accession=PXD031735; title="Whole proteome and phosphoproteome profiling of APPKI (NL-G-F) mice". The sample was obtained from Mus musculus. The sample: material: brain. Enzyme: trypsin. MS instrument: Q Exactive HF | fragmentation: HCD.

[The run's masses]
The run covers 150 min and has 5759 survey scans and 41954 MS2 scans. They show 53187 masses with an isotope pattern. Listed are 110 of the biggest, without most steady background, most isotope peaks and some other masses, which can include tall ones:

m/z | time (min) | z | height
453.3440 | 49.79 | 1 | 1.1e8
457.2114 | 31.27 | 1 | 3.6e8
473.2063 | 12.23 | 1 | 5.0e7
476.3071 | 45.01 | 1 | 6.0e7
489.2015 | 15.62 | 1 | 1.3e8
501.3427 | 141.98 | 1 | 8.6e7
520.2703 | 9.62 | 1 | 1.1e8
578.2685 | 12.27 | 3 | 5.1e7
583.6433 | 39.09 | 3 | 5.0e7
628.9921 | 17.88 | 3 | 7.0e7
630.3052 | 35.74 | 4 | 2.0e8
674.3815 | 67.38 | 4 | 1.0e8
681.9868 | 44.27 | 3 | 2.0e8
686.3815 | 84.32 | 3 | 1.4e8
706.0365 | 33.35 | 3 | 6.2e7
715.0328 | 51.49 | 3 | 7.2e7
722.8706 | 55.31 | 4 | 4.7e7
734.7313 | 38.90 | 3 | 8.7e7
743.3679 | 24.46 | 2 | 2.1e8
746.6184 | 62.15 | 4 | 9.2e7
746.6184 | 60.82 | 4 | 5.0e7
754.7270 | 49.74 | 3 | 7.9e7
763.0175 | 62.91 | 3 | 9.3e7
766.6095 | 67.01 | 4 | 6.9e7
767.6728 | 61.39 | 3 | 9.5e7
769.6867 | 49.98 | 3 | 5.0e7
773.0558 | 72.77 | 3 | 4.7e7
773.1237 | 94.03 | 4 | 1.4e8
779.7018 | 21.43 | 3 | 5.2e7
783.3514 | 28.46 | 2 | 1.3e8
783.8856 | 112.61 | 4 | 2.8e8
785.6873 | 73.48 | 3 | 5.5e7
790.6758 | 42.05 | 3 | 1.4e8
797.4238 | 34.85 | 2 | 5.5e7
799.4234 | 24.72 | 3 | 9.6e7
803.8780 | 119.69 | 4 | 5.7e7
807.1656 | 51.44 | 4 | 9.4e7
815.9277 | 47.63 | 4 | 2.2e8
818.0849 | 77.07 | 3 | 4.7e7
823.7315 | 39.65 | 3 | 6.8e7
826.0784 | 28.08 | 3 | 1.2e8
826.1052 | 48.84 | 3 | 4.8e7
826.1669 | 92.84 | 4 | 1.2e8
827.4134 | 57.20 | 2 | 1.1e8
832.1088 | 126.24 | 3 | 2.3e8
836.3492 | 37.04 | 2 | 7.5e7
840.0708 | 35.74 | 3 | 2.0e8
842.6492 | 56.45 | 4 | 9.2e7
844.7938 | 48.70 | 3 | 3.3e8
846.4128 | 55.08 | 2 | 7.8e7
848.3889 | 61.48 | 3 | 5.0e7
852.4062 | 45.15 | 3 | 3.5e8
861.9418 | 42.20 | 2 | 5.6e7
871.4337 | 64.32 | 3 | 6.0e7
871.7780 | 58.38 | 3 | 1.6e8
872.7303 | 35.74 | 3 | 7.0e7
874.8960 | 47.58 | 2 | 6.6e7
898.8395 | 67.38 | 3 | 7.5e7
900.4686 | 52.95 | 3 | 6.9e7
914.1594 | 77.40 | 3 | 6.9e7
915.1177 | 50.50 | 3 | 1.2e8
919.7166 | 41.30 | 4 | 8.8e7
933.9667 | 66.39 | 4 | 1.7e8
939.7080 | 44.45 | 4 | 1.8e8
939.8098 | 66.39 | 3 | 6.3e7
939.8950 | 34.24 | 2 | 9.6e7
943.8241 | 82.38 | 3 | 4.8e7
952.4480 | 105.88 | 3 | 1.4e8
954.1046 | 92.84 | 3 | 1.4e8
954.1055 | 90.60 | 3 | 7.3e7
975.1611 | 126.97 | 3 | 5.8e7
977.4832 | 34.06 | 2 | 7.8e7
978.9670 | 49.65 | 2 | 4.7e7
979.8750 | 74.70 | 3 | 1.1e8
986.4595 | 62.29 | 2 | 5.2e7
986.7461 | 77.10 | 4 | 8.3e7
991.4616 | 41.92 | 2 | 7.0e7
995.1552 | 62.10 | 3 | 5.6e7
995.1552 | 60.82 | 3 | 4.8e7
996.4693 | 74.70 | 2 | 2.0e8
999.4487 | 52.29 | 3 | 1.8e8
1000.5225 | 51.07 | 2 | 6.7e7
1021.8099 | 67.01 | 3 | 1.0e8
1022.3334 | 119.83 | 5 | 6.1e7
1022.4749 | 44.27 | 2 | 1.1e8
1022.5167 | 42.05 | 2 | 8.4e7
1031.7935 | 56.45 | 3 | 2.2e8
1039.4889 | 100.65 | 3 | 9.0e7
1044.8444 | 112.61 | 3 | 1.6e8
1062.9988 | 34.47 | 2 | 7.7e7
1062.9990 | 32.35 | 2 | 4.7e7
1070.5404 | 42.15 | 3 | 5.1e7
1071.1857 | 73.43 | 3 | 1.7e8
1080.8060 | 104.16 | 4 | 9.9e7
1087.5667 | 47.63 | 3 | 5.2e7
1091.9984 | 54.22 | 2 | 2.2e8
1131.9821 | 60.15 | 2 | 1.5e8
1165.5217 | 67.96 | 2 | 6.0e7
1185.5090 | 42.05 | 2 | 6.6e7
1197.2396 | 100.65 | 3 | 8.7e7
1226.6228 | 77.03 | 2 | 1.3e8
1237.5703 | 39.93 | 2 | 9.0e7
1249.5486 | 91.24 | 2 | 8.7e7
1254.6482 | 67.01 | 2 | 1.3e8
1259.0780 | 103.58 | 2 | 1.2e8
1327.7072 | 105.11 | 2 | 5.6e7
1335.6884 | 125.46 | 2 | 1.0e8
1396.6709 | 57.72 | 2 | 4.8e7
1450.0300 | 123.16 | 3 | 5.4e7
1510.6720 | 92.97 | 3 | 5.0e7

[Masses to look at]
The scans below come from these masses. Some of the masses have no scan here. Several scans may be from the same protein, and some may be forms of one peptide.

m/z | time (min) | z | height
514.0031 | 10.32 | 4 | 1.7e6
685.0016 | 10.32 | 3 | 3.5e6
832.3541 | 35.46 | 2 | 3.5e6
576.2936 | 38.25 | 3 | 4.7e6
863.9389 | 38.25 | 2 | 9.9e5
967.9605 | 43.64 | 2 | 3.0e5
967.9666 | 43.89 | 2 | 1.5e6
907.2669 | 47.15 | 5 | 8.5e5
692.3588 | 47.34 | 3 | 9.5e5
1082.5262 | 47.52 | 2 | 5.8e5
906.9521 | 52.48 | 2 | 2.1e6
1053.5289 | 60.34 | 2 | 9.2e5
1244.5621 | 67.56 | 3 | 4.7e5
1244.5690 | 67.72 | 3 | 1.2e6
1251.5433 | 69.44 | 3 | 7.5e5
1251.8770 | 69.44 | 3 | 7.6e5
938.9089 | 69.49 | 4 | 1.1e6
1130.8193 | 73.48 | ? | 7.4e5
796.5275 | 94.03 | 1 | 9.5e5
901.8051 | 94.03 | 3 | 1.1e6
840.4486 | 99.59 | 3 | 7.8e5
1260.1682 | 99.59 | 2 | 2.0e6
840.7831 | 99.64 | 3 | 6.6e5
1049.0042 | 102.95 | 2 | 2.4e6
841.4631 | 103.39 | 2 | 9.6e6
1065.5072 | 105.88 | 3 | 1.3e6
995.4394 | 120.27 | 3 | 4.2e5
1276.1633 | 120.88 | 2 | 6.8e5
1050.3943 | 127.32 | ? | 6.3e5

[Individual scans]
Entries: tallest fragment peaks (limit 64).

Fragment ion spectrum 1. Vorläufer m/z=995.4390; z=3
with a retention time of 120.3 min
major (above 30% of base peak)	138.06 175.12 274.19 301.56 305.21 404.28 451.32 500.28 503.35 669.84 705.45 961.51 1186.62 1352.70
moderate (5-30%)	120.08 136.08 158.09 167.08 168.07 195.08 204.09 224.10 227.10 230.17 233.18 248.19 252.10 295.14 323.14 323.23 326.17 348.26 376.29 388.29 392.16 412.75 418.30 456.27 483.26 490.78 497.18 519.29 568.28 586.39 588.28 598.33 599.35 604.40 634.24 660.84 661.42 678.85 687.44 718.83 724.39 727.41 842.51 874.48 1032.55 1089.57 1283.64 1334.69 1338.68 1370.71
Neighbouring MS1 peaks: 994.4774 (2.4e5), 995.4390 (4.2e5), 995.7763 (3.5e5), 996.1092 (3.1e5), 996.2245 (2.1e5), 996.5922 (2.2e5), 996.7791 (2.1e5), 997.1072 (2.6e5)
Match: [TMTpro]-VVTTHS[Phospho]S[Phospho]GWDPS[Phospho]PGASFQVPEVR (95%)
Fragment annotation:
1352.70	y13-H3PO4
274.19	y2
500.28	y4
404.28	b1
1186.62	y11
175.12	y1
305.21	cleaved tag
503.35	b2
705.45	b4
961.51	y8
483.26	y4-NH3
604.40	b3
687.44	b4-H2O
227.10	int(PE)
376.29	a1
599.35	y5
874.48	y7
727.41	y6
120.08	imm F
1032.55	y9
586.39	b3-H2O
1089.57	y10
718.83	b10-H3PO4(2+)
456.27	b6-H3PO4(2+)
158.09	y1-NH3
326.17	int(VPE)
568.28	b8-H3PO4(2+)
588.28	int(PGASFQ)
842.51	b5
412.75	b5-H2O(2+)

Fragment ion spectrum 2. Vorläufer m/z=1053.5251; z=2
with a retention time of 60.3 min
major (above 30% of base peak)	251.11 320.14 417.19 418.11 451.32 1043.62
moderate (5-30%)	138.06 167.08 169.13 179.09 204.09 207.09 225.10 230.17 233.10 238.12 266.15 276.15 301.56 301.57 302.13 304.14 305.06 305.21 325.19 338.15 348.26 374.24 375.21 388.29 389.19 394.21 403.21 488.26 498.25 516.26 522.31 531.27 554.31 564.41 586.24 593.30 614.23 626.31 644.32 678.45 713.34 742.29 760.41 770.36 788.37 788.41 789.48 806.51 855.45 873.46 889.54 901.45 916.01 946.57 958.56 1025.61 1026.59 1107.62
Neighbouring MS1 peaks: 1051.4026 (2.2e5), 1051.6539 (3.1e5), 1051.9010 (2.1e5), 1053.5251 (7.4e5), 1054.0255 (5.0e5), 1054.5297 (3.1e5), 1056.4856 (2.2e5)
Match: [Acetyl]-AHS[Phospho]PVQSGLPGM[Oxidation]QNLK[TMTpro] (98%)
Fragment annotation:
320.14	b3-H3PO4
1043.62	y7-CH4SO
451.32	y1
418.11	b3
251.11	b2
417.19	b4-H3PO4
564.41	y2
901.45	b9-H3PO4
678.45	y3
305.21	cleaved tag
788.37	b8-H3PO4
644.32	b6-H3PO4
516.26	b5-H3PO4
614.23	b5
586.24	a5
1107.62	y7
806.51	y4
305.06	int(HS[Phospho])
325.19	int(PVQ)
946.57	y6-CH4SO
233.10	b2-H2O
742.29	b6
889.54	y5-CH4SO
789.48	y4-NH3

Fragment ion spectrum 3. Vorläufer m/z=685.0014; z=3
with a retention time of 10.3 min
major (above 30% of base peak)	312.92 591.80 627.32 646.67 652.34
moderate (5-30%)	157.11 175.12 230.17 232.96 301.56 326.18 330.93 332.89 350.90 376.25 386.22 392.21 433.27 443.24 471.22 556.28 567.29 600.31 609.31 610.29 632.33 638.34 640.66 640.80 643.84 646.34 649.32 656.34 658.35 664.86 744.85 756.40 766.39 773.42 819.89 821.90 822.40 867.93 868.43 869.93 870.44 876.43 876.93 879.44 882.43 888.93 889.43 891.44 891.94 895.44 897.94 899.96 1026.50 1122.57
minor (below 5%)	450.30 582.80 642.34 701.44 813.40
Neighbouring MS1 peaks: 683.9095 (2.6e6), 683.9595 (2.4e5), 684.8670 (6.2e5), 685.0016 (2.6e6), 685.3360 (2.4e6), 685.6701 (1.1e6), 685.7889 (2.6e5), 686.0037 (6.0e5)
Match: [TMTpro]-AGS[Phospho]RDAAQERPSGPGGR (99%)
Fragment annotation:
652.34	prec-H3PO4(3+)
591.80	y12(2+)
627.32	y7
773.42	b5-H3PO4
175.12	y1
392.21	y8(2+)
376.25	b1
443.24	y5
386.22	y4
649.32	y13(2+)
664.86	b10-H3PO4(2+)
157.11	y1-H2O
556.28	y11(2+)
609.31	y7-H2O
610.29	y7-NH3
895.44	y9-NH3
766.39	y8-NH3
433.27	b2
640.80	y13-NH3(2+)
582.80	y12-H2O(2+)

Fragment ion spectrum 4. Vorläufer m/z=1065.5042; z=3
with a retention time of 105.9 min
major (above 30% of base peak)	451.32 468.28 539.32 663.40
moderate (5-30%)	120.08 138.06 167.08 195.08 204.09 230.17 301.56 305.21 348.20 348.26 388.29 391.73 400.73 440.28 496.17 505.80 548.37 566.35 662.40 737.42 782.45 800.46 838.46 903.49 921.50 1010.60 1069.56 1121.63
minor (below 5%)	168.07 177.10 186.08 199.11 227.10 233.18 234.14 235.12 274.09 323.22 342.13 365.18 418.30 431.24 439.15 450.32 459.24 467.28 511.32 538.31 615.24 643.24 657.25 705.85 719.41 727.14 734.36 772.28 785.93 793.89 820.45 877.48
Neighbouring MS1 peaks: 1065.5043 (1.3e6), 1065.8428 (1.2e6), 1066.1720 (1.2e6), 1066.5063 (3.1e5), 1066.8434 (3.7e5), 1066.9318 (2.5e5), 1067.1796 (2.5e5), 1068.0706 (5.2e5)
Match: [TMTpro]-YAPTTT[Phospho]PS[Phospho]PEDGFEVQPLHPDK[TMTpro] (98%)
Fragment annotation:
663.40	y3
539.32	b2
451.32	y1
468.28	b1
305.21	cleaved tag
921.50	b6-H3PO4
440.28	a1
1010.60	y6
737.42	b4
566.35	y2
800.46	y4
782.45	y4-H2O
1121.63	y7-NH3
348.20	int(PLH)
400.73	y4(2+)
120.08	imm F
391.73	y4-H2O(2+)
505.80	y6(2+)
838.46	b5
511.32	a2
342.13	int(PED)
235.12	int(HP)
820.45	b5-H2O
719.41	b4-H2O
199.11	int(PT)
785.93	y11(2+)
227.10	int(PE)

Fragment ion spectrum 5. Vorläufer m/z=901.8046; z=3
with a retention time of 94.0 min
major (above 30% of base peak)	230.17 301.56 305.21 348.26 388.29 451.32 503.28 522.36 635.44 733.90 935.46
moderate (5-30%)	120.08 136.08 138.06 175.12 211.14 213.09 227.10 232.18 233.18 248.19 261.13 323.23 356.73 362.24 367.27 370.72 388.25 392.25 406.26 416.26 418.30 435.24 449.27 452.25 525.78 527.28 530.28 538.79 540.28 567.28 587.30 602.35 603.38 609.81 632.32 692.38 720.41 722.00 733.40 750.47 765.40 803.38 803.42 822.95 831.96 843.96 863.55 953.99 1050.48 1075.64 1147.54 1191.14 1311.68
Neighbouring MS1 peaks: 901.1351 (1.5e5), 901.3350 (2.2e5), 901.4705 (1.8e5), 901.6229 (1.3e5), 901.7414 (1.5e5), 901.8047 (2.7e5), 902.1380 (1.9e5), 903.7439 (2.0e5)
Match: [TMTpro]-M[Oxidation]DEGNFK[TMTpro]T[Phospho]PDIDLAK[TMTpro] picked at isotope +1 (99%)
Fragment annotation:
451.32	y1
305.21	cleaved tag
522.36	y2
635.44	y3
503.28	b2-CH4SO
1075.64	y7
863.55	y5
120.08	imm F
803.38	b5-CH4SO
750.47	y4
765.40	b8-H3PO4(2+)
452.25	b1
632.32	b3-CH4SO
567.28	b2

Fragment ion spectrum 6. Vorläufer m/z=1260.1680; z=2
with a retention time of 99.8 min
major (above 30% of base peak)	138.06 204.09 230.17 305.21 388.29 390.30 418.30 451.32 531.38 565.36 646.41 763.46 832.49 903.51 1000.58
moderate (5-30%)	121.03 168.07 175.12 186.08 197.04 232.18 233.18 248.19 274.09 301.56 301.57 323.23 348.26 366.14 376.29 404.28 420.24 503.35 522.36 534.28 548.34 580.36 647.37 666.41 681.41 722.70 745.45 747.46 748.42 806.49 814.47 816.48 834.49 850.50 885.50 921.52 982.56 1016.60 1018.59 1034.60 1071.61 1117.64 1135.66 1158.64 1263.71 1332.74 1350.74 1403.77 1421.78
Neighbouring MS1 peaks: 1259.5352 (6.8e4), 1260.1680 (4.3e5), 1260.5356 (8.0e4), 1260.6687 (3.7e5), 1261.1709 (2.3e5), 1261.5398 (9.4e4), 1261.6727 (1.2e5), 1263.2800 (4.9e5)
Match: [TMTpro]-ILDTSSLTQSAPAS[Phospho]PTNK[TMTpro] (99%)
Fragment annotation:
451.32	y1
418.30	b1
646.41	b3
763.46	y4
305.21	cleaved tag
832.49	y5-H3PO4
1000.58	y7-H3PO4
390.30	a1
531.38	b2
565.36	y2
903.51	b6-H2O
921.52	b6
1016.60	b7-H2O
747.46	b4
834.49	b5
1034.60	b7
1332.74	b10-H2O
1071.61	y8-H3PO4
1403.77	b11-H2O
1117.64	b8-H2O
1135.66	b8
816.48	b5-H2O
1263.71	b9
745.45	y4-H2O
1350.74	b10
548.34	y2-NH3
666.41	y3
1158.64	y9-H3PO4
1421.78	b11
806.49	a5

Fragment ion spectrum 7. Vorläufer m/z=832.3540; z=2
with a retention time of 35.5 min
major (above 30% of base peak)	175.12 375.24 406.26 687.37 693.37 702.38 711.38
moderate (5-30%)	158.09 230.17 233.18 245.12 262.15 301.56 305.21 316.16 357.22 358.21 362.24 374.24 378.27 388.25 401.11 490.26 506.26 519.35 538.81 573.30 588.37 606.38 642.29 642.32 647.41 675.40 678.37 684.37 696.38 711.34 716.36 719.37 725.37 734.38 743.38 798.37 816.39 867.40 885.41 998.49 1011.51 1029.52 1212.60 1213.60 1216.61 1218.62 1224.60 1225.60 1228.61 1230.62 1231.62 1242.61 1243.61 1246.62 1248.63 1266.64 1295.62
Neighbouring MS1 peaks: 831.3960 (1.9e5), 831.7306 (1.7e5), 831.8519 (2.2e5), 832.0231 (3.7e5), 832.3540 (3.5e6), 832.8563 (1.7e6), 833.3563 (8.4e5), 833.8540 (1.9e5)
Match: [TMTpro]-TLSS[Phospho]S[Phospho]SM[Oxidation]DLSR (40%); else [TMTpro]-TLSS[Phospho]SS[Phospho]M[Oxidation]DLSR (35%); else [TMTpro]-TLSSS[Phospho]S[Phospho]M[Oxidation]DLSR (15%); else [TMTpro]-TLS[Phospho]SS[Phospho]SM[Oxidation]DLSR (5%)
Fragment annotation, taking the likeliest candidate:
375.24	y3
406.26	b1
175.12	y1
675.40	b4-H3PO4
519.35	b2
588.37	b3-H2O
305.21	cleaved tag
490.26	y4
158.09	y1-NH3
573.30	y5-CH4SO
262.15	y2
245.12	y2-NH3
357.22	y3-H2O
378.27	a1
606.38	b3
358.21	y3-NH3

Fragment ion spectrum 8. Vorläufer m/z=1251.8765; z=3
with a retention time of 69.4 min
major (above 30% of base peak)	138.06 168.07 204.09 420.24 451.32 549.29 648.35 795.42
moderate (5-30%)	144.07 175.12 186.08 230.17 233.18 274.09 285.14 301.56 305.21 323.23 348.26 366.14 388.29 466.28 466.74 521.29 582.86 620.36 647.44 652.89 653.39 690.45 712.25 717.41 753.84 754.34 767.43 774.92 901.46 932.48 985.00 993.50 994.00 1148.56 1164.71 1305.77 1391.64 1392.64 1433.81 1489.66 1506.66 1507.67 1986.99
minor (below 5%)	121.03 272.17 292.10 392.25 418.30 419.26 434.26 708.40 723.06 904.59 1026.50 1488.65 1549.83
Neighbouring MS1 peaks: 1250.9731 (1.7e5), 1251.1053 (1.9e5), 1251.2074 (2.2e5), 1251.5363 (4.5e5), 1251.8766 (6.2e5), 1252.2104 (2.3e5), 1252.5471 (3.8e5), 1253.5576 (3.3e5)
Match: [TMTpro]-DEVFHTDQDDPS[Phospho]SS[Phospho]DDEGM[Oxidation]PYTRPVK[TMTpro] picked at isotope +2 (35%); else [TMTpro]-DEVFHTDQDDPS[Phospho]S[Phospho]SDDEGM[Oxidation]PYTRPVK[TMTpro] picked at isotope +2 (30%); else [TMTpro]-DEVFHTDQDDPSS[Phospho]S[Phospho]DDEGM[Oxidation]PYTRPVK[TMTpro] picked at isotope +2 (20%)
Fragment annotation, taking the likeliest candidate:
451.32	y1
549.29	b2
648.35	b3
420.24	b1
795.42	b4
647.44	y3
1507.67	b10 13C
305.21	cleaved tag
1506.66	b10
1164.71	y7
1148.56	b7
521.29	a2
582.86	y7(2+)
932.48	b5
754.34	b10(2+) 13C
767.43	a4
620.36	a3
1392.64	b9 13C
1391.64	b9
1489.66	b10-H2O 13C
753.84	b10(2+)
1433.81	y10-CH4SO
466.74	b5(2+)
392.25	a1
904.59	y5
1488.65	b10-H2O

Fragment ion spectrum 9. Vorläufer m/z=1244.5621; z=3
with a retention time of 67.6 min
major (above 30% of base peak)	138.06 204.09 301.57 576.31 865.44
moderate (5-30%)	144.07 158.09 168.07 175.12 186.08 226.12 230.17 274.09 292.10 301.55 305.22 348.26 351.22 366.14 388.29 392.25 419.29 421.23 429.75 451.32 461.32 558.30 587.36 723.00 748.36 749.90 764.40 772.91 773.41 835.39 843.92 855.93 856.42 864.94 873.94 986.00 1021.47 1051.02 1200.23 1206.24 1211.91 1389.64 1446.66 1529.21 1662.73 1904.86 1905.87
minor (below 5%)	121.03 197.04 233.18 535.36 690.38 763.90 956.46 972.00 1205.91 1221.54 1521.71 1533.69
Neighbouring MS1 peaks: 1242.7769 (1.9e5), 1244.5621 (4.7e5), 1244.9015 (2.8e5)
Match: [TMTpro]-RGS[Phospho]RDVAGPQSESDLEESGPAAEWSGDGSGSLR picked at isotope +1 (85%)
Fragment annotation:
576.31	y6
865.44	b14-H3PO4(2+) 13C
864.94	b14-H3PO4(2+)
305.22	cleaved tag
175.12	y1
1905.87	y19 13C
1021.47	y10
429.75	b5-H3PO4(2+)
1904.86	y19
986.00	b16-H3PO4(2+)
587.36	b3-H3PO4
1529.21	b27-H3PO4(2+)
748.36	y8
1446.66	y15
158.09	y1-NH3
835.39	y9
764.40	b12-H3PO4(2+) 13C
226.12	int(AGP)
558.30	y6-H2O
461.32	b1
1389.64	y14
1662.73	y17
1533.69	y16
1221.54	y12
956.46	b5
763.90	b12-H3PO4(2+)

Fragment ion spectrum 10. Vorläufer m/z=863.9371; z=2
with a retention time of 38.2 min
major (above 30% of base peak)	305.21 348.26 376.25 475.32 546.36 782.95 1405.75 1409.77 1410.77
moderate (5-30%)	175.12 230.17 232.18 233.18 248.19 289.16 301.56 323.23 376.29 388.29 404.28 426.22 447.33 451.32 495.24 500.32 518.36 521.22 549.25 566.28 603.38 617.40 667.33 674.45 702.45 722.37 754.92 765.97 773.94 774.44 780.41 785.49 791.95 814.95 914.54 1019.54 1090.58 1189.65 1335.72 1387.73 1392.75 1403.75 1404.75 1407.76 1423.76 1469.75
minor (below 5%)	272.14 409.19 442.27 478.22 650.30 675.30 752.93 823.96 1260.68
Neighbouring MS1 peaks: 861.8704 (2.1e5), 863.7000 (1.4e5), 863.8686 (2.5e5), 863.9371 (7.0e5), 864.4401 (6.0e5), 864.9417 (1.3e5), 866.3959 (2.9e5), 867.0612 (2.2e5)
Match: [TMTpro]-AVAGVM[Oxidation]ITAS[Phospho]HNR (98%)
Fragment annotation:
376.25	b1
475.32	b2
546.36	b3
305.21	cleaved tag
348.26	a1
702.45	b5
175.12	y1
603.38	b4
674.45	a5
426.22	y3
785.49	b6-CH4SO
814.95	prec-H3PO4(2+)
566.28	y5-H3PO4
447.33	a2
667.33	y6-H3PO4
495.24	y4-H3PO4
780.41	y7-H3PO4
518.36	a3
289.16	y2
272.14	y2-NH3
409.19	y3-NH3

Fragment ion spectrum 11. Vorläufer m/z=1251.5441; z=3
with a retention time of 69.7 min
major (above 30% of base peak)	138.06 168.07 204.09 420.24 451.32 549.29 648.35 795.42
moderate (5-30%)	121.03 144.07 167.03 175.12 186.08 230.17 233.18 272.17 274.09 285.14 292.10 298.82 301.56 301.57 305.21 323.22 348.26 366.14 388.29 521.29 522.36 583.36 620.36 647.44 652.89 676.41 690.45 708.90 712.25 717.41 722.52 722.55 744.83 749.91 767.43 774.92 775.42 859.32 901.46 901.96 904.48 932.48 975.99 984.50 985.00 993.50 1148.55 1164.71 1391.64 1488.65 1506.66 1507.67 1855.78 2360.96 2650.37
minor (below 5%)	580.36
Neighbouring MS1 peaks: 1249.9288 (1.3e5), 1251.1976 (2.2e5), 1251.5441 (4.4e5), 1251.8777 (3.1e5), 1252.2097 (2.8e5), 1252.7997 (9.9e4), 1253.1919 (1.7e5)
Match: [TMTpro]-DEVFHTDQDDPS[Phospho]SS[Phospho]DDEGM[Oxidation]PYTRPVK[TMTpro] picked at isotope +1 (35%); else [TMTpro]-DEVFHTDQDDPS[Phospho]S[Phospho]SDDEGM[Oxidation]PYTRPVK[TMTpro] picked at isotope +1 (30%); else [TMTpro]-DEVFHTDQDDPSS[Phospho]S[Phospho]DDEGM[Oxidation]PYTRPVK[TMTpro] picked at isotope +1 (20%)
Fragment annotation, taking the likeliest candidate:
795.42	b4
451.32	y1
648.35	b3
549.29	b2
420.24	b1
305.21	cleaved tag
647.44	y3
1164.71	y7
1507.67	b10 13C
932.48	b5
1506.66	b10
1148.55	b7
620.36	a3
1488.65	b10-H2O
744.83	b10-H2O(2+)
1391.64	b9
521.29	a2
904.48	a5
767.43	a4
2360.96	y17

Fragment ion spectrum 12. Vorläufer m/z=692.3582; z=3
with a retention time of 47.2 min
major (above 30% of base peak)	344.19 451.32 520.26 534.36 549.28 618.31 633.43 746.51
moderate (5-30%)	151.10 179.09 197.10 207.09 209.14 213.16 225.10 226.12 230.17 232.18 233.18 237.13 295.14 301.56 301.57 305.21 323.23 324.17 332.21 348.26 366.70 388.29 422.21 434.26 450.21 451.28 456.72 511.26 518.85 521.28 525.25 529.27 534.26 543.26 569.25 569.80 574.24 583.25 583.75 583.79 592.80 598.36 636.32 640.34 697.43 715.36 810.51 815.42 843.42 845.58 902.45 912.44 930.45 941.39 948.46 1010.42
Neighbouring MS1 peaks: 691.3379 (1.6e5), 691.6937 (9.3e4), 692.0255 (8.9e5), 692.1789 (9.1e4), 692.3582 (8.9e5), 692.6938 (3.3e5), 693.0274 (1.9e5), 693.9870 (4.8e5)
Match: [TMTpro]-EDS[Phospho]PQSHVLVM[Oxidation]K[TMTpro] picked at isotope +1 (95%)
Fragment annotation:
534.36	y2-CH4SO
618.31	b3-H3PO4
746.51	y4-CH4SO
451.32	y1
633.43	y3-CH4SO
549.28	b2
930.45	b6-H3PO4
434.26	b1
534.26	b7-H3PO4(2+)
305.21	cleaved tag
843.42	b5-H3PO4
598.36	y2
1010.42	b6-H2O
845.58	y5-CH4SO
574.24	b7-H2O(2+)
583.75	b7(2+) 13C
583.79	b8-H3PO4(2+)
697.43	y3
324.17	int(SHV)
810.51	y4
715.36	b4-H3PO4
941.39	b5
583.25	b7(2+)
450.21	int(PQSH)
521.28	a2
640.34	b9-H3PO4(2+)

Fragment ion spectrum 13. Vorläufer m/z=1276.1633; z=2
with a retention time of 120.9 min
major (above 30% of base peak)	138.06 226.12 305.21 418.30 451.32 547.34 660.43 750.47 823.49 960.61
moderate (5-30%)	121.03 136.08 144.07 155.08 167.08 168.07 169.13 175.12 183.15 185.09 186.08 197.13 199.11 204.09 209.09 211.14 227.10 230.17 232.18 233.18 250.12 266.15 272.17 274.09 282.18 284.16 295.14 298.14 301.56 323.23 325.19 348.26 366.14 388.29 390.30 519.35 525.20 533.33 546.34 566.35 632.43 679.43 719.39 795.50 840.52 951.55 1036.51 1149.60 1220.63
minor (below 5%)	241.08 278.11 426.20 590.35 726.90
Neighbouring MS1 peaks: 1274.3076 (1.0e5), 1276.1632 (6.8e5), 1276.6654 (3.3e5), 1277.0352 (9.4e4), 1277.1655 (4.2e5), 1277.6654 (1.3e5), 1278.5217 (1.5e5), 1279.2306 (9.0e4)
Match: [TMTpro]-LEIYQS[Phospho]SQEEPIALDK[TMTpro] (65%); else [TMTpro]-LEIYQSS[Phospho]QEEPIALDK[TMTpro] (30%)
Fragment annotation, taking the likeliest candidate:
547.34	b2
451.32	y1
418.30	b1
660.43	b3
305.21	cleaved tag
750.47	y4
960.61	y6
823.49	b4
951.55	b5
566.35	y2
390.30	a1
679.43	y3
632.43	a3
227.10	int(EP)
519.35	a2
136.08	imm Y
183.15	int(PI-CO)
199.11	int(EP-CO)
795.50	a4
209.09	int(EP-H2O)
211.14	int(PI)
282.18	int(PIA)

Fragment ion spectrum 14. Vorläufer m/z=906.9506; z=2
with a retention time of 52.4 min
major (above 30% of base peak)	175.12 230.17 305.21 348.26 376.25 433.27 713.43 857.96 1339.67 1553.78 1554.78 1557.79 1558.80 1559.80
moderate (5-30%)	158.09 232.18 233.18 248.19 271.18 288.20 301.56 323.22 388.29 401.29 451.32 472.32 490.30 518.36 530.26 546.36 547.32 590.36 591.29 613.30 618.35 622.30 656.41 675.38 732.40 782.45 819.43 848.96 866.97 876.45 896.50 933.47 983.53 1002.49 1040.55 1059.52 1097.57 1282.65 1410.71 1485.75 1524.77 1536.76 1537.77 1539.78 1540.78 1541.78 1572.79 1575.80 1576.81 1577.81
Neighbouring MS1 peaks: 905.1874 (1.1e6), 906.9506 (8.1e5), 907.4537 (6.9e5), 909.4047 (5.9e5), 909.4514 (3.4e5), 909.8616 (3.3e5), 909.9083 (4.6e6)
Match: [TMTpro]-AGGGAGGSGGS[Phospho]GPSAILR (99%)
Fragment annotation:
857.96	prec-H3PO4(2+)
713.43	y7
376.25	b1
175.12	y1
348.26	a1
305.21	cleaved tag
433.27	b2
1339.67	y17-H3PO4
618.35	b5
547.32	b4
732.40	b7
819.43	b8
1097.57	y13-H3PO4
675.38	b6
490.30	b3
1002.49	b11-H3PO4
288.20	y2
896.50	y10-H3PO4
472.32	y4
401.29	y3
876.45	b9
271.18	y2-NH3
656.41	y6
782.45	y8-H3PO4
590.36	a5
1282.65	y16-H3PO4
1040.55	y12-H3PO4
1059.52	b12-H3PO4
158.09	y1-NH3
933.47	b10
983.53	y11-H3PO4

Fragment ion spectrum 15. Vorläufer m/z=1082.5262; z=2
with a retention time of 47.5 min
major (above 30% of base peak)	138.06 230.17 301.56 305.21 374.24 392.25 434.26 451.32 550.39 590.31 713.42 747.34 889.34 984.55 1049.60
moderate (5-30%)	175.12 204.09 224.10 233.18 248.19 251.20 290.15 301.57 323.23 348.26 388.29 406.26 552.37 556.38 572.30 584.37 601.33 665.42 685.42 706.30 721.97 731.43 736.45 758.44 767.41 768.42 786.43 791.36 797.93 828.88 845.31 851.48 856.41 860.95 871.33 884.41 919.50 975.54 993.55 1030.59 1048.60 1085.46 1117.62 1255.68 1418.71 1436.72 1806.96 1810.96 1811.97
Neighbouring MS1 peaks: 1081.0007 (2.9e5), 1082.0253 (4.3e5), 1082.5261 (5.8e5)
Match: [TMTpro]-S[Phospho]PLEHS[Phospho]PSQADVK[TMTpro] picked at isotope +1 (99%)
Fragment annotation:
451.32	y1
550.39	y2
305.21	cleaved tag
713.42	b4-H3PO4
1049.60	y7 13C
1048.60	y7
665.42	y3
584.37	b3-H3PO4
736.45	y4
1030.59	y7-H2O
1117.62	y8-H3PO4

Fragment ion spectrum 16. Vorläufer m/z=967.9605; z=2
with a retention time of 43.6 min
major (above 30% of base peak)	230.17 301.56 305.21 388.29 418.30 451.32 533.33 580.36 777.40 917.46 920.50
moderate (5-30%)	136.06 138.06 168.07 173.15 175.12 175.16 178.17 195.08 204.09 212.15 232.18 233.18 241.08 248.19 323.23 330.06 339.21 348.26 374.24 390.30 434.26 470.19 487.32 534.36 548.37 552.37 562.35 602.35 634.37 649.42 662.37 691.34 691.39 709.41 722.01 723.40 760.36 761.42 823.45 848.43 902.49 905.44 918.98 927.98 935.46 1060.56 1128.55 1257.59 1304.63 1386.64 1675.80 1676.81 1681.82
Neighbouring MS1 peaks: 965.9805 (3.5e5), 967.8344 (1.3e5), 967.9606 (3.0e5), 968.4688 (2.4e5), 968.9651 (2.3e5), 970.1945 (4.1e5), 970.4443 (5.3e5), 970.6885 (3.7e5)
Match: [TMTpro]-LDEDAS[Phospho]PNEEK[TMTpro] (90%)
Fragment annotation:
451.32	y1
777.40	b4
305.21	cleaved tag
533.33	b2
920.50	y5
917.46	b6-H3PO4
580.36	y2
418.30	b1
390.30	a1
1060.56	y7-H3PO4
848.43	b5
918.98	prec-H3PO4(2+)
662.37	b3
709.41	y3
691.39	y3-H2O
562.35	y2-H2O
902.49	y5-H2O
823.45	y4
1304.63	y9-H3PO4
1386.64	b10-H3PO4
1128.55	b8-H3PO4
1257.59	b9-H3PO4
634.37	a3
470.19	int(PNEE)

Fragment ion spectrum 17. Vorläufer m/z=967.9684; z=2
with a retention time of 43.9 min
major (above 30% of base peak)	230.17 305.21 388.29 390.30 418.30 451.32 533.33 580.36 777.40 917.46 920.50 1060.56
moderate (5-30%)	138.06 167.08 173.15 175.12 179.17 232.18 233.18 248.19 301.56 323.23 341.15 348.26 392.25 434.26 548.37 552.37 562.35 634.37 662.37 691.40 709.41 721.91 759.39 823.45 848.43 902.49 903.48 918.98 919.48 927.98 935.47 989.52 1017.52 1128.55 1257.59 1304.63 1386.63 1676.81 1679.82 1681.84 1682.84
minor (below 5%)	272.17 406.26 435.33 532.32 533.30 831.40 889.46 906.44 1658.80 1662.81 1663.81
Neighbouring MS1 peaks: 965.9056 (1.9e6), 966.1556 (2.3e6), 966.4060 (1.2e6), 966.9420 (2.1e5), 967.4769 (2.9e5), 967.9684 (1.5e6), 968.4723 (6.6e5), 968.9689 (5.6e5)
The same precursor as scan 16 and at about the same time. Shared peaks include that scan's b3, b4, b5, y1, y2, y3, y4 and y5.
Match: [TMTpro]-LDEDAS[Phospho]PNEEK[TMTpro] (99%)
Fragment annotation:
533.33	b2
777.40	b4
451.32	y1
305.21	cleaved tag
920.50	y5
917.46	b6-H3PO4
418.30	b1
580.36	y2
390.30	a1
1060.56	y7-H3PO4
709.41	y3
662.37	b3
848.43	b5
919.48	prec-H3PO4(2+) 13C
918.98	prec-H3PO4(2+)
823.45	y4
902.49	y5-H2O
634.37	a3
691.40	y3-H2O
562.35	y2-H2O
989.52	y6-H3PO4
1304.63	y9-H3PO4
1128.55	b8-H3PO4
341.15	int(PNE)
1257.59	b9-H3PO4
903.48	y5-NH3
1386.63	b10-H3PO4
759.39	b4-H2O

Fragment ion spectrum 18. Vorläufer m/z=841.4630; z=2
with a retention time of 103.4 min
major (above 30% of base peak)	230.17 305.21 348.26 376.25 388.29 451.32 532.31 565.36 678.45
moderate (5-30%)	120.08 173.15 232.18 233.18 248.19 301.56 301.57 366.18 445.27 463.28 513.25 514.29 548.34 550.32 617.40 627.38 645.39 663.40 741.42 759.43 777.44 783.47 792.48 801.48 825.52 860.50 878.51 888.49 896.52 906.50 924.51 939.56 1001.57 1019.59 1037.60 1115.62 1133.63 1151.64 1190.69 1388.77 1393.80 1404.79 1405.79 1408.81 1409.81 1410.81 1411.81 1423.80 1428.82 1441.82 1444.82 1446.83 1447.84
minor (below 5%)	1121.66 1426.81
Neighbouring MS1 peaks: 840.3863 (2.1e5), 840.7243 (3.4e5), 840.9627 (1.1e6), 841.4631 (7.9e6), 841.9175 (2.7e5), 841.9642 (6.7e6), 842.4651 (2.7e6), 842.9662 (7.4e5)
Match: [TMTpro]-ASS[Phospho]LNFLNK[TMTpro] (99%)
Fragment annotation:
376.25	b1
565.36	y2
305.21	cleaved tag
451.32	y1
532.31	b3-H3PO4
348.26	a1
678.45	y3
463.28	b2
825.52	y4
759.43	b5-H3PO4
645.39	b4-H3PO4
939.56	y5
906.50	b6-H3PO4
792.48	prec-H3PO4(2+)
548.34	y2-NH3
1019.59	b7-H3PO4
1133.63	b8-H3PO4
445.27	b2-H2O
120.08	imm F
1121.66	y7-H3PO4

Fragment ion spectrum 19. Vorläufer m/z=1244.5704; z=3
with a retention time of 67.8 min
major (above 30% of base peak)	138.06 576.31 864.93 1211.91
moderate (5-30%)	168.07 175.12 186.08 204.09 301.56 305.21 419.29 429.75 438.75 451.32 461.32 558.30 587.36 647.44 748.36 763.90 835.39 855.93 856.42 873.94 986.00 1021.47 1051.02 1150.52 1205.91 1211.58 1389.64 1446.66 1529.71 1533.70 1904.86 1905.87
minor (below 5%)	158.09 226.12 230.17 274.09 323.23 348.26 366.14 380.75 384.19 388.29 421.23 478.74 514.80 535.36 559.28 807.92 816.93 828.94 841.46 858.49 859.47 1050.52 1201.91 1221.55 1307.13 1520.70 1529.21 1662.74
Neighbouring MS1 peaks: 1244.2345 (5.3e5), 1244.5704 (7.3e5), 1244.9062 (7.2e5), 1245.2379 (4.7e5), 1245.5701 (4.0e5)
Match: [TMTpro]-RGS[Phospho]RDVAGPQSESDLEESGPAAEWSGDGSGSLR picked at isotope +1 (98%)
Fragment annotation:
576.31	y6
864.93	b14-H3PO4(2+)
1211.91	prec-H3PO4(3+) 13C
1021.47	y10
175.12	y1
1529.71	b27-H3PO4(2+) 13C
1905.87	y19 13C
461.32	b1
1533.70	y16
835.39	y9
558.30	y6-H2O
1904.86	y19
587.36	b3-H3PO4
429.75	b5-H3PO4(2+)
748.36	y8
1051.02	b17-H3PO4(2+) 13C
1389.64	y14
1446.66	y15
1211.58	prec-H3PO4(3+)
986.00	b16-H3PO4(2+)
763.90	b12-H3PO4(2+)
305.21	cleaved tag
1150.52	y11
1221.55	y12
1662.74	y17
1050.52	b17-H3PO4(2+)
226.12	int(PQ)
158.09	y1-NH3
559.28	y6-NH3
1529.21	b27-H3PO4(2+)
858.49	b5-H3PO4
514.80	b7-H3PO4(2+)
478.74	b5(2+)

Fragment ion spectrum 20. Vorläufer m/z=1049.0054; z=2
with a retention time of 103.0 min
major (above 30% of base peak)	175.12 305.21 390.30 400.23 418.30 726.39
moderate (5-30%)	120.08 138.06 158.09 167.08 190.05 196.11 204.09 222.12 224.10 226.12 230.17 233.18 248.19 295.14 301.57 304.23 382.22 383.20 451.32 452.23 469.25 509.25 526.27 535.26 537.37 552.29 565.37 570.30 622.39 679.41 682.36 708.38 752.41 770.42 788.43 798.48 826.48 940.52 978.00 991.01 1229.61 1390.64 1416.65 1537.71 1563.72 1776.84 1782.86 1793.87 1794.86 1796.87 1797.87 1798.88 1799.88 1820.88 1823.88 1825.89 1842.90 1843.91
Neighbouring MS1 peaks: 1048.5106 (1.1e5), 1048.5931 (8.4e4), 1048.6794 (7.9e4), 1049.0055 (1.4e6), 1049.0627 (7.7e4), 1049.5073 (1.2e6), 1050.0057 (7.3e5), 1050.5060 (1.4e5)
Match: [TMTpro]-LFGGFNSSDTVTS[Phospho]PQR (98%)
Fragment annotation:
418.30	b1
400.23	y3
390.30	a1
305.21	cleaved tag
175.12	y1
565.37	b2
226.12	int(PQ)
770.42	y7-H3PO4
383.20	y3-NH3
679.41	b4
469.25	y4-H3PO4
1229.61	b9
622.39	b3
537.37	a2
940.52	b6
826.48	b5
120.08	imm F
798.48	a5
158.09	y1-NH3
570.30	y5-H3PO4
382.22	y3-H2O

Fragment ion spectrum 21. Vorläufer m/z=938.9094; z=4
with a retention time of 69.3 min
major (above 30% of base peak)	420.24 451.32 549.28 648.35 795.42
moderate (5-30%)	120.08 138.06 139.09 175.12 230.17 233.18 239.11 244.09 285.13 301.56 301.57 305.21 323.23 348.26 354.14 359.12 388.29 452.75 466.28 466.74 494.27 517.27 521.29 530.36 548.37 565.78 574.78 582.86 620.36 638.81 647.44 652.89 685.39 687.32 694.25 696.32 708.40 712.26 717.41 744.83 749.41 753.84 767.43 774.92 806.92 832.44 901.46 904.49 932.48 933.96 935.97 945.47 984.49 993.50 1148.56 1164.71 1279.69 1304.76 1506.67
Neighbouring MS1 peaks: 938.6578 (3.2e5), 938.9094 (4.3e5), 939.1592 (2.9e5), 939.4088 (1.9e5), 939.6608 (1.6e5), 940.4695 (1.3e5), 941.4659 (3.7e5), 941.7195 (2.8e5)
Match: [TMTpro]-DEVFHTDQDDPS[Phospho]S[Phospho]SDDEGM[Oxidation]PYTRPVK[TMTpro] picked at isotope +1 (35%); else [TMTpro]-DEVFHTDQDDPSS[Phospho]S[Phospho]DDEGM[Oxidation]PYTRPVK[TMTpro] picked at isotope +1 (30%); else [TMTpro]-DEVFHTDQDDPS[Phospho]SS[Phospho]DDEGM[Oxidation]PYTRPVK[TMTpro] picked at isotope +1 (30%)
Fragment annotation, taking the likeliest candidate:
795.42	b4
648.35	b3
549.28	b2
451.32	y1
420.24	b1
753.84	b10(2+)
574.78	b7(2+)
717.41	y10-CH4SO(2+)
647.44	y3
582.86	y7(2+)
744.83	b10-H2O(2+)
466.74	b5(2+)
305.21	cleaved tag
774.92	y11-CH4SO(2+)
517.27	b6(2+)
767.43	a4
696.32	b9(2+)
1164.71	y7
620.36	a3
565.78	b7-H2O(2+)
285.13	int(FH)
932.48	b5
239.11	int(HT)
521.29	a2
687.32	b9-H2O(2+)
354.14	int(HTD)
120.08	imm F
904.49	a5
749.41	y10(2+)
1304.76	y9-CH4SO
1148.56	b7
638.81	b8(2+)
806.92	y11(2+)
1506.67	b10
359.12	int(DQD)
244.09	int(DQ)

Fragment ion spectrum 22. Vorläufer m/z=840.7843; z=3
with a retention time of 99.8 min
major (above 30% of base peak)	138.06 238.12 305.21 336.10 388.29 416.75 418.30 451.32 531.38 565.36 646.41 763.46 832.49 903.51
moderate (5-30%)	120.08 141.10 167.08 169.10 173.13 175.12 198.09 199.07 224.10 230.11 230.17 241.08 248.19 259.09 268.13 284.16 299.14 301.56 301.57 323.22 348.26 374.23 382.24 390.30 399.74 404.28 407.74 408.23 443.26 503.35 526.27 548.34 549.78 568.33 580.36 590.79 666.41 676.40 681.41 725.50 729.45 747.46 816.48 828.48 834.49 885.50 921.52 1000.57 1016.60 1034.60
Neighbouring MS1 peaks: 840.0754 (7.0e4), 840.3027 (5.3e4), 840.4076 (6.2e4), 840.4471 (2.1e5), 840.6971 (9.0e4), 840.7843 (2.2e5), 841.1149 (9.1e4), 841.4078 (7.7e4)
Match: [TMTpro]-ILDTSSLTQSAPAS[Phospho]PTNK[TMTpro] picked at isotope +1 (99%)
Fragment annotation:
451.32	y1
416.75	y5-H3PO4(2+)
646.41	b3
763.46	y4
418.30	b1
565.36	y2
903.51	b6-H2O
305.21	cleaved tag
832.49	y5-H3PO4
531.38	b2
336.10	int(PAS[Phospho])
921.52	b6
834.49	b5
169.10	int(AP)
747.46	b4
666.41	y3
816.48	b5-H2O
549.78	y7(2+)
1016.60	b7-H2O
1000.57	y7-H3PO4
230.11	int(TQ)
1034.60	b7
548.34	y2-NH3
141.10	int(AP-CO)
382.24	y4(2+)
729.45	b4-H2O
390.30	a1

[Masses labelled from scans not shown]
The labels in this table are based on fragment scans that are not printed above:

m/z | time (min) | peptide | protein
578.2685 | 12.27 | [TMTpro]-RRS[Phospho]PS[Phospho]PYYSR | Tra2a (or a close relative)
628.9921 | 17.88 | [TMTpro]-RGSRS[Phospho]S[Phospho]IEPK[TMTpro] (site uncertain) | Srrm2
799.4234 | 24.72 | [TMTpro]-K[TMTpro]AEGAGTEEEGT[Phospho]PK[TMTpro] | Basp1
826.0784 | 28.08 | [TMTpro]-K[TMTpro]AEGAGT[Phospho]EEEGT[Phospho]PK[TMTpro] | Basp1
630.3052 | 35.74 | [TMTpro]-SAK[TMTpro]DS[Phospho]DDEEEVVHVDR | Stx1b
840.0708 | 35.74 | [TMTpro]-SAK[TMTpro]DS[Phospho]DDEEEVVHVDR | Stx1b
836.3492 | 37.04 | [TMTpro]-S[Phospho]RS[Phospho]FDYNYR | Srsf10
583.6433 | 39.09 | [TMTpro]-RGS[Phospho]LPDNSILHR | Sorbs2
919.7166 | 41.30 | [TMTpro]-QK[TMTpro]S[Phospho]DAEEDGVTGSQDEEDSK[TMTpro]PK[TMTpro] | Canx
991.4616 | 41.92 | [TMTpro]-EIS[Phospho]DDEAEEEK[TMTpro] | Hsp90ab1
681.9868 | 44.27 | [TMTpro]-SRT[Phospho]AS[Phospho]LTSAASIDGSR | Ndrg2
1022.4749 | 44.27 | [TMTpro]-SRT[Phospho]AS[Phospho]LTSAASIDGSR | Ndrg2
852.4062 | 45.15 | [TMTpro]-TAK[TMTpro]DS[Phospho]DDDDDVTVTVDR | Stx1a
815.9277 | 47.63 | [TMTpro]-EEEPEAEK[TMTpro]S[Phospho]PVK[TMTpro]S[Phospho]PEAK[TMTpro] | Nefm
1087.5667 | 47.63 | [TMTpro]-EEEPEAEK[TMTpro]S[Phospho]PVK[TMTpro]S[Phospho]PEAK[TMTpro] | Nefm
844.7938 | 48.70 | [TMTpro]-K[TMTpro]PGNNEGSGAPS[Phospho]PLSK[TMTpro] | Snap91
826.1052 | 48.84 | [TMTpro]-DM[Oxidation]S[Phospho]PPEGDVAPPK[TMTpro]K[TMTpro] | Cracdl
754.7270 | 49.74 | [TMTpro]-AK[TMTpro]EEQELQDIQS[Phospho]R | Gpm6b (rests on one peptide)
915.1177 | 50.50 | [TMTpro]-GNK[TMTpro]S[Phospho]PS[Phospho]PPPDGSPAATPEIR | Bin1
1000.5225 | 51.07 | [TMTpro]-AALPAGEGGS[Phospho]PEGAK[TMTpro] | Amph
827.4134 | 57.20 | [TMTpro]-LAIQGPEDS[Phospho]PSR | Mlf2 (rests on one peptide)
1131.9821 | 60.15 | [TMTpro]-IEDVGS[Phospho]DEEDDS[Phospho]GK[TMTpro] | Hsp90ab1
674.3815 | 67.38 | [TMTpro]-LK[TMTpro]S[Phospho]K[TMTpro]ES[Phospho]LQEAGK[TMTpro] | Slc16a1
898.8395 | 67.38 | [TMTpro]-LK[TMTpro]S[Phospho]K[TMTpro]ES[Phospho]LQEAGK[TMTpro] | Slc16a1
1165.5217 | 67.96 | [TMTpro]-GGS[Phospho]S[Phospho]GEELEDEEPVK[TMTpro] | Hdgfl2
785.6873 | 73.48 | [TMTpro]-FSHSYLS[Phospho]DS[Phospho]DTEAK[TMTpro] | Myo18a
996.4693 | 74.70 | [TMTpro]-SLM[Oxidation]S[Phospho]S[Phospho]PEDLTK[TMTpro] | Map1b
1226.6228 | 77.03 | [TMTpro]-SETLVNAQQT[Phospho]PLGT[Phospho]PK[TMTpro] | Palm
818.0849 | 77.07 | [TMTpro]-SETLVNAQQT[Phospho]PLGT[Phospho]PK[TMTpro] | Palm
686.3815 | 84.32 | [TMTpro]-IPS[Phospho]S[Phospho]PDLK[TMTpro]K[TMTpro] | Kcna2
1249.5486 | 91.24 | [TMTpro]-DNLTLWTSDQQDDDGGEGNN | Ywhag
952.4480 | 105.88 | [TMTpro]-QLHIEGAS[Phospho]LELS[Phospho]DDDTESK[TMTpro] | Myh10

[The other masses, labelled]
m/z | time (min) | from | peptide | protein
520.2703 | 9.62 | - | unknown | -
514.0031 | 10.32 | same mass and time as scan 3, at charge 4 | [TMTpro]-AGS[Phospho]RDAAQERPSGPGGR | Map6d1
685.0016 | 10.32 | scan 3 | [TMTpro]-AGS[Phospho]RDAAQERPSGPGGR | Map6d1
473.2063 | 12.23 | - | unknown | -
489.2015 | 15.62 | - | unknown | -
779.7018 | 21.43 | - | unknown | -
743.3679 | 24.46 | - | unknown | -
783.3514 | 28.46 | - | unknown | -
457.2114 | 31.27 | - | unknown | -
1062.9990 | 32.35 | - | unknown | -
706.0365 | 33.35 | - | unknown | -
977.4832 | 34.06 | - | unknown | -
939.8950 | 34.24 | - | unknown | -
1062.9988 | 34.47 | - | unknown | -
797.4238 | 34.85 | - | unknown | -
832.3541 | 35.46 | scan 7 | [TMTpro]-TLSS[Phospho]S[Phospho]SM[Oxidation]DLSR (site uncertain) | Klc2
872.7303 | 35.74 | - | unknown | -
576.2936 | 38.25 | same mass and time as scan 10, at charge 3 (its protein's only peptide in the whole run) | [TMTpro]-AVAGVM[Oxidation]ITAS[Phospho]HNR | Pgm2l1 (rests on one peptide)
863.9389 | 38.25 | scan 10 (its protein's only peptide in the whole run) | [TMTpro]-AVAGVM[Oxidation]ITAS[Phospho]HNR | Pgm2l1 (rests on one peptide)
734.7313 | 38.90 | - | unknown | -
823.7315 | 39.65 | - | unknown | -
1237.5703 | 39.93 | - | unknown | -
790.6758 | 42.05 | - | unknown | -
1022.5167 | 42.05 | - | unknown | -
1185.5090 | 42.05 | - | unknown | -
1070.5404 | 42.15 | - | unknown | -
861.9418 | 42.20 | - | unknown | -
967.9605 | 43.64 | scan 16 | [TMTpro]-LDEDAS[Phospho]PNEEK[TMTpro] | Klc2
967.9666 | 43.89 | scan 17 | [TMTpro]-LDEDAS[Phospho]PNEEK[TMTpro] | Klc2
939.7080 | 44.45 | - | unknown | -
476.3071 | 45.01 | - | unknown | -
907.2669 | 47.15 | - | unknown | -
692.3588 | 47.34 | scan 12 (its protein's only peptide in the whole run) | [TMTpro]-EDS[Phospho]PQSHVLVM[Oxidation]K[TMTpro] picked at isotope +1 | Atp1a2 (rests on one peptide)
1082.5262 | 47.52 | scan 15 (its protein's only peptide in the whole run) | [TMTpro]-S[Phospho]PLEHS[Phospho]PSQADVK[TMTpro] picked at isotope +1 | Kcnh5 (rests on one peptide)
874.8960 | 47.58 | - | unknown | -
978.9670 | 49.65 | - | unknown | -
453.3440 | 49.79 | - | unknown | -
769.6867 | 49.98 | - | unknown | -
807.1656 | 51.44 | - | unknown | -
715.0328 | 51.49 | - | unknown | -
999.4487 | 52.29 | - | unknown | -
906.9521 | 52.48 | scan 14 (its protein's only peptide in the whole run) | [TMTpro]-AGGGAGGSGGS[Phospho]GPSAILR | Cacng8 (rests on one peptide)
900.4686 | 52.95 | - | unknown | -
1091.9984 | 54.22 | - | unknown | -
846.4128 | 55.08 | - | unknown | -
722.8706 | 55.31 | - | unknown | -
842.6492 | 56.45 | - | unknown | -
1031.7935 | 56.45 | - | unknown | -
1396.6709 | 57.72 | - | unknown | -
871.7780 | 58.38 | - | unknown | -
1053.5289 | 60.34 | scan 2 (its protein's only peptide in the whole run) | [Acetyl]-AHS[Phospho]PVQSGLPGM[Oxidation]QNLK[TMTpro] | Stk24 (rests on one peptide)
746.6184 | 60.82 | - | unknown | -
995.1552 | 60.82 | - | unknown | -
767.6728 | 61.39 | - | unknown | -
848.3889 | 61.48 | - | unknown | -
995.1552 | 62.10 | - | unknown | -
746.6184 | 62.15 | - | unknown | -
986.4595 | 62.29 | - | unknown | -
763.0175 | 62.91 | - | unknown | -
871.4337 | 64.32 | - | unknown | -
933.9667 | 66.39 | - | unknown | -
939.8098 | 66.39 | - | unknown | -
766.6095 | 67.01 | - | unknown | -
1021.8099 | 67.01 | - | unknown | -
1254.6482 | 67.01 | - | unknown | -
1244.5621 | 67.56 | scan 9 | [TMTpro]-RGS[Phospho]RDVAGPQSESDLEESGPAAEWSGDGSGSLR picked at isotope +1 | Klc2
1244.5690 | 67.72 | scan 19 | [TMTpro]-RGS[Phospho]RDVAGPQSESDLEESGPAAEWSGDGSGSLR picked at isotope +1 | Klc2
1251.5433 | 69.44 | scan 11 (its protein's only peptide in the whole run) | [TMTpro]-DEVFHTDQDDPS[Phospho]SS[Phospho]DDEGM[Oxidation]PYTRPVK[TMTpro] picked at isotope +1 (site uncertain) | Wdr44 (rests on one peptide)
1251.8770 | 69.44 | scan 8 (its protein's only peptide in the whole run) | [TMTpro]-DEVFHTDQDDPS[Phospho]SS[Phospho]DDEGM[Oxidation]PYTRPVK[TMTpro] picked at isotope +2 (site uncertain) | Wdr44 (rests on one peptide)
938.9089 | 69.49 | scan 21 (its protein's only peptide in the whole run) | [TMTpro]-DEVFHTDQDDPS[Phospho]S[Phospho]SDDEGM[Oxidation]PYTRPVK[TMTpro] picked at isotope +1 (site uncertain) | Wdr44 (rests on one peptide)
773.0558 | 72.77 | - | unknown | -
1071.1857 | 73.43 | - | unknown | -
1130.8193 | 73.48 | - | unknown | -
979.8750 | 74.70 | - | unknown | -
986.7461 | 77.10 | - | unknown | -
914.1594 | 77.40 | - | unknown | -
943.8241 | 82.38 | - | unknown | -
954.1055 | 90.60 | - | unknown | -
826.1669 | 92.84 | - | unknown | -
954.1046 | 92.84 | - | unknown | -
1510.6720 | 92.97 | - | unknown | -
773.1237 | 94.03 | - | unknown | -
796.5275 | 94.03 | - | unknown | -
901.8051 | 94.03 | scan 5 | [TMTpro]-M[Oxidation]DEGNFK[TMTpro]T[Phospho]PDIDLAK[TMTpro] picked at isotope +1 | Ncam1
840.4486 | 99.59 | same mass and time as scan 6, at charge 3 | [TMTpro]-ILDTSSLTQSAPAS[Phospho]PTNK[TMTpro] | Rptor
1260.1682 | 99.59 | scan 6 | [TMTpro]-ILDTSSLTQSAPAS[Phospho]PTNK[TMTpro] | Rptor
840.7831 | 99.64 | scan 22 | [TMTpro]-ILDTSSLTQSAPAS[Phospho]PTNK[TMTpro] picked at isotope +1 | Rptor
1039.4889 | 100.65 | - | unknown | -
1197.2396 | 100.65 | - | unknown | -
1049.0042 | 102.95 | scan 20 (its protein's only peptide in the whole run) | [TMTpro]-LFGGFNSSDTVTS[Phospho]PQR | Src (rests on one peptide)
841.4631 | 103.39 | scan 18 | [TMTpro]-ASS[Phospho]LNFLNK[TMTpro] | Klc2
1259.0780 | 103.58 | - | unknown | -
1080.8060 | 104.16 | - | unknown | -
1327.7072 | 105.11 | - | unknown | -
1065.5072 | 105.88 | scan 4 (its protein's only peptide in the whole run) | [TMTpro]-YAPTTT[Phospho]PS[Phospho]PEDGFEVQPLHPDK[TMTpro] | Slc6a9 (rests on one peptide)
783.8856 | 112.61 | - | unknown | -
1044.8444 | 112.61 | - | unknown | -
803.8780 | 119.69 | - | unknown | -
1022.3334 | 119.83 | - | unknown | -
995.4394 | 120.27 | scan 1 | [TMTpro]-VVTTHS[Phospho]S[Phospho]GWDPS[Phospho]PGASFQVPEVR | Map6d1
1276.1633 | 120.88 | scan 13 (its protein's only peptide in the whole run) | [TMTpro]-LEIYQS[Phospho]SQEEPIALDK[TMTpro] (site uncertain) | Nol4l (rests on one peptide)
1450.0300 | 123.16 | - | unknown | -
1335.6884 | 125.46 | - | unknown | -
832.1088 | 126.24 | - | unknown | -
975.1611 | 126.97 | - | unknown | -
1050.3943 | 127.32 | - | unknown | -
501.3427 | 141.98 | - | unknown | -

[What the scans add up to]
- Scans 1 and 3: 2 peptides of MAP6 domain-containing protein 1 (Map6d1, Q14BB9). These scans cover residues 80-96 and 149-171 of its 191 residues.
- Scans 7, 9, 16, 17, 18 and 19: 4 peptides of Kinesin light chain (Klc2, Q91YS4). These scans cover residues 146-156, 506-538, 577-585 and 603-613 of its 619 residues.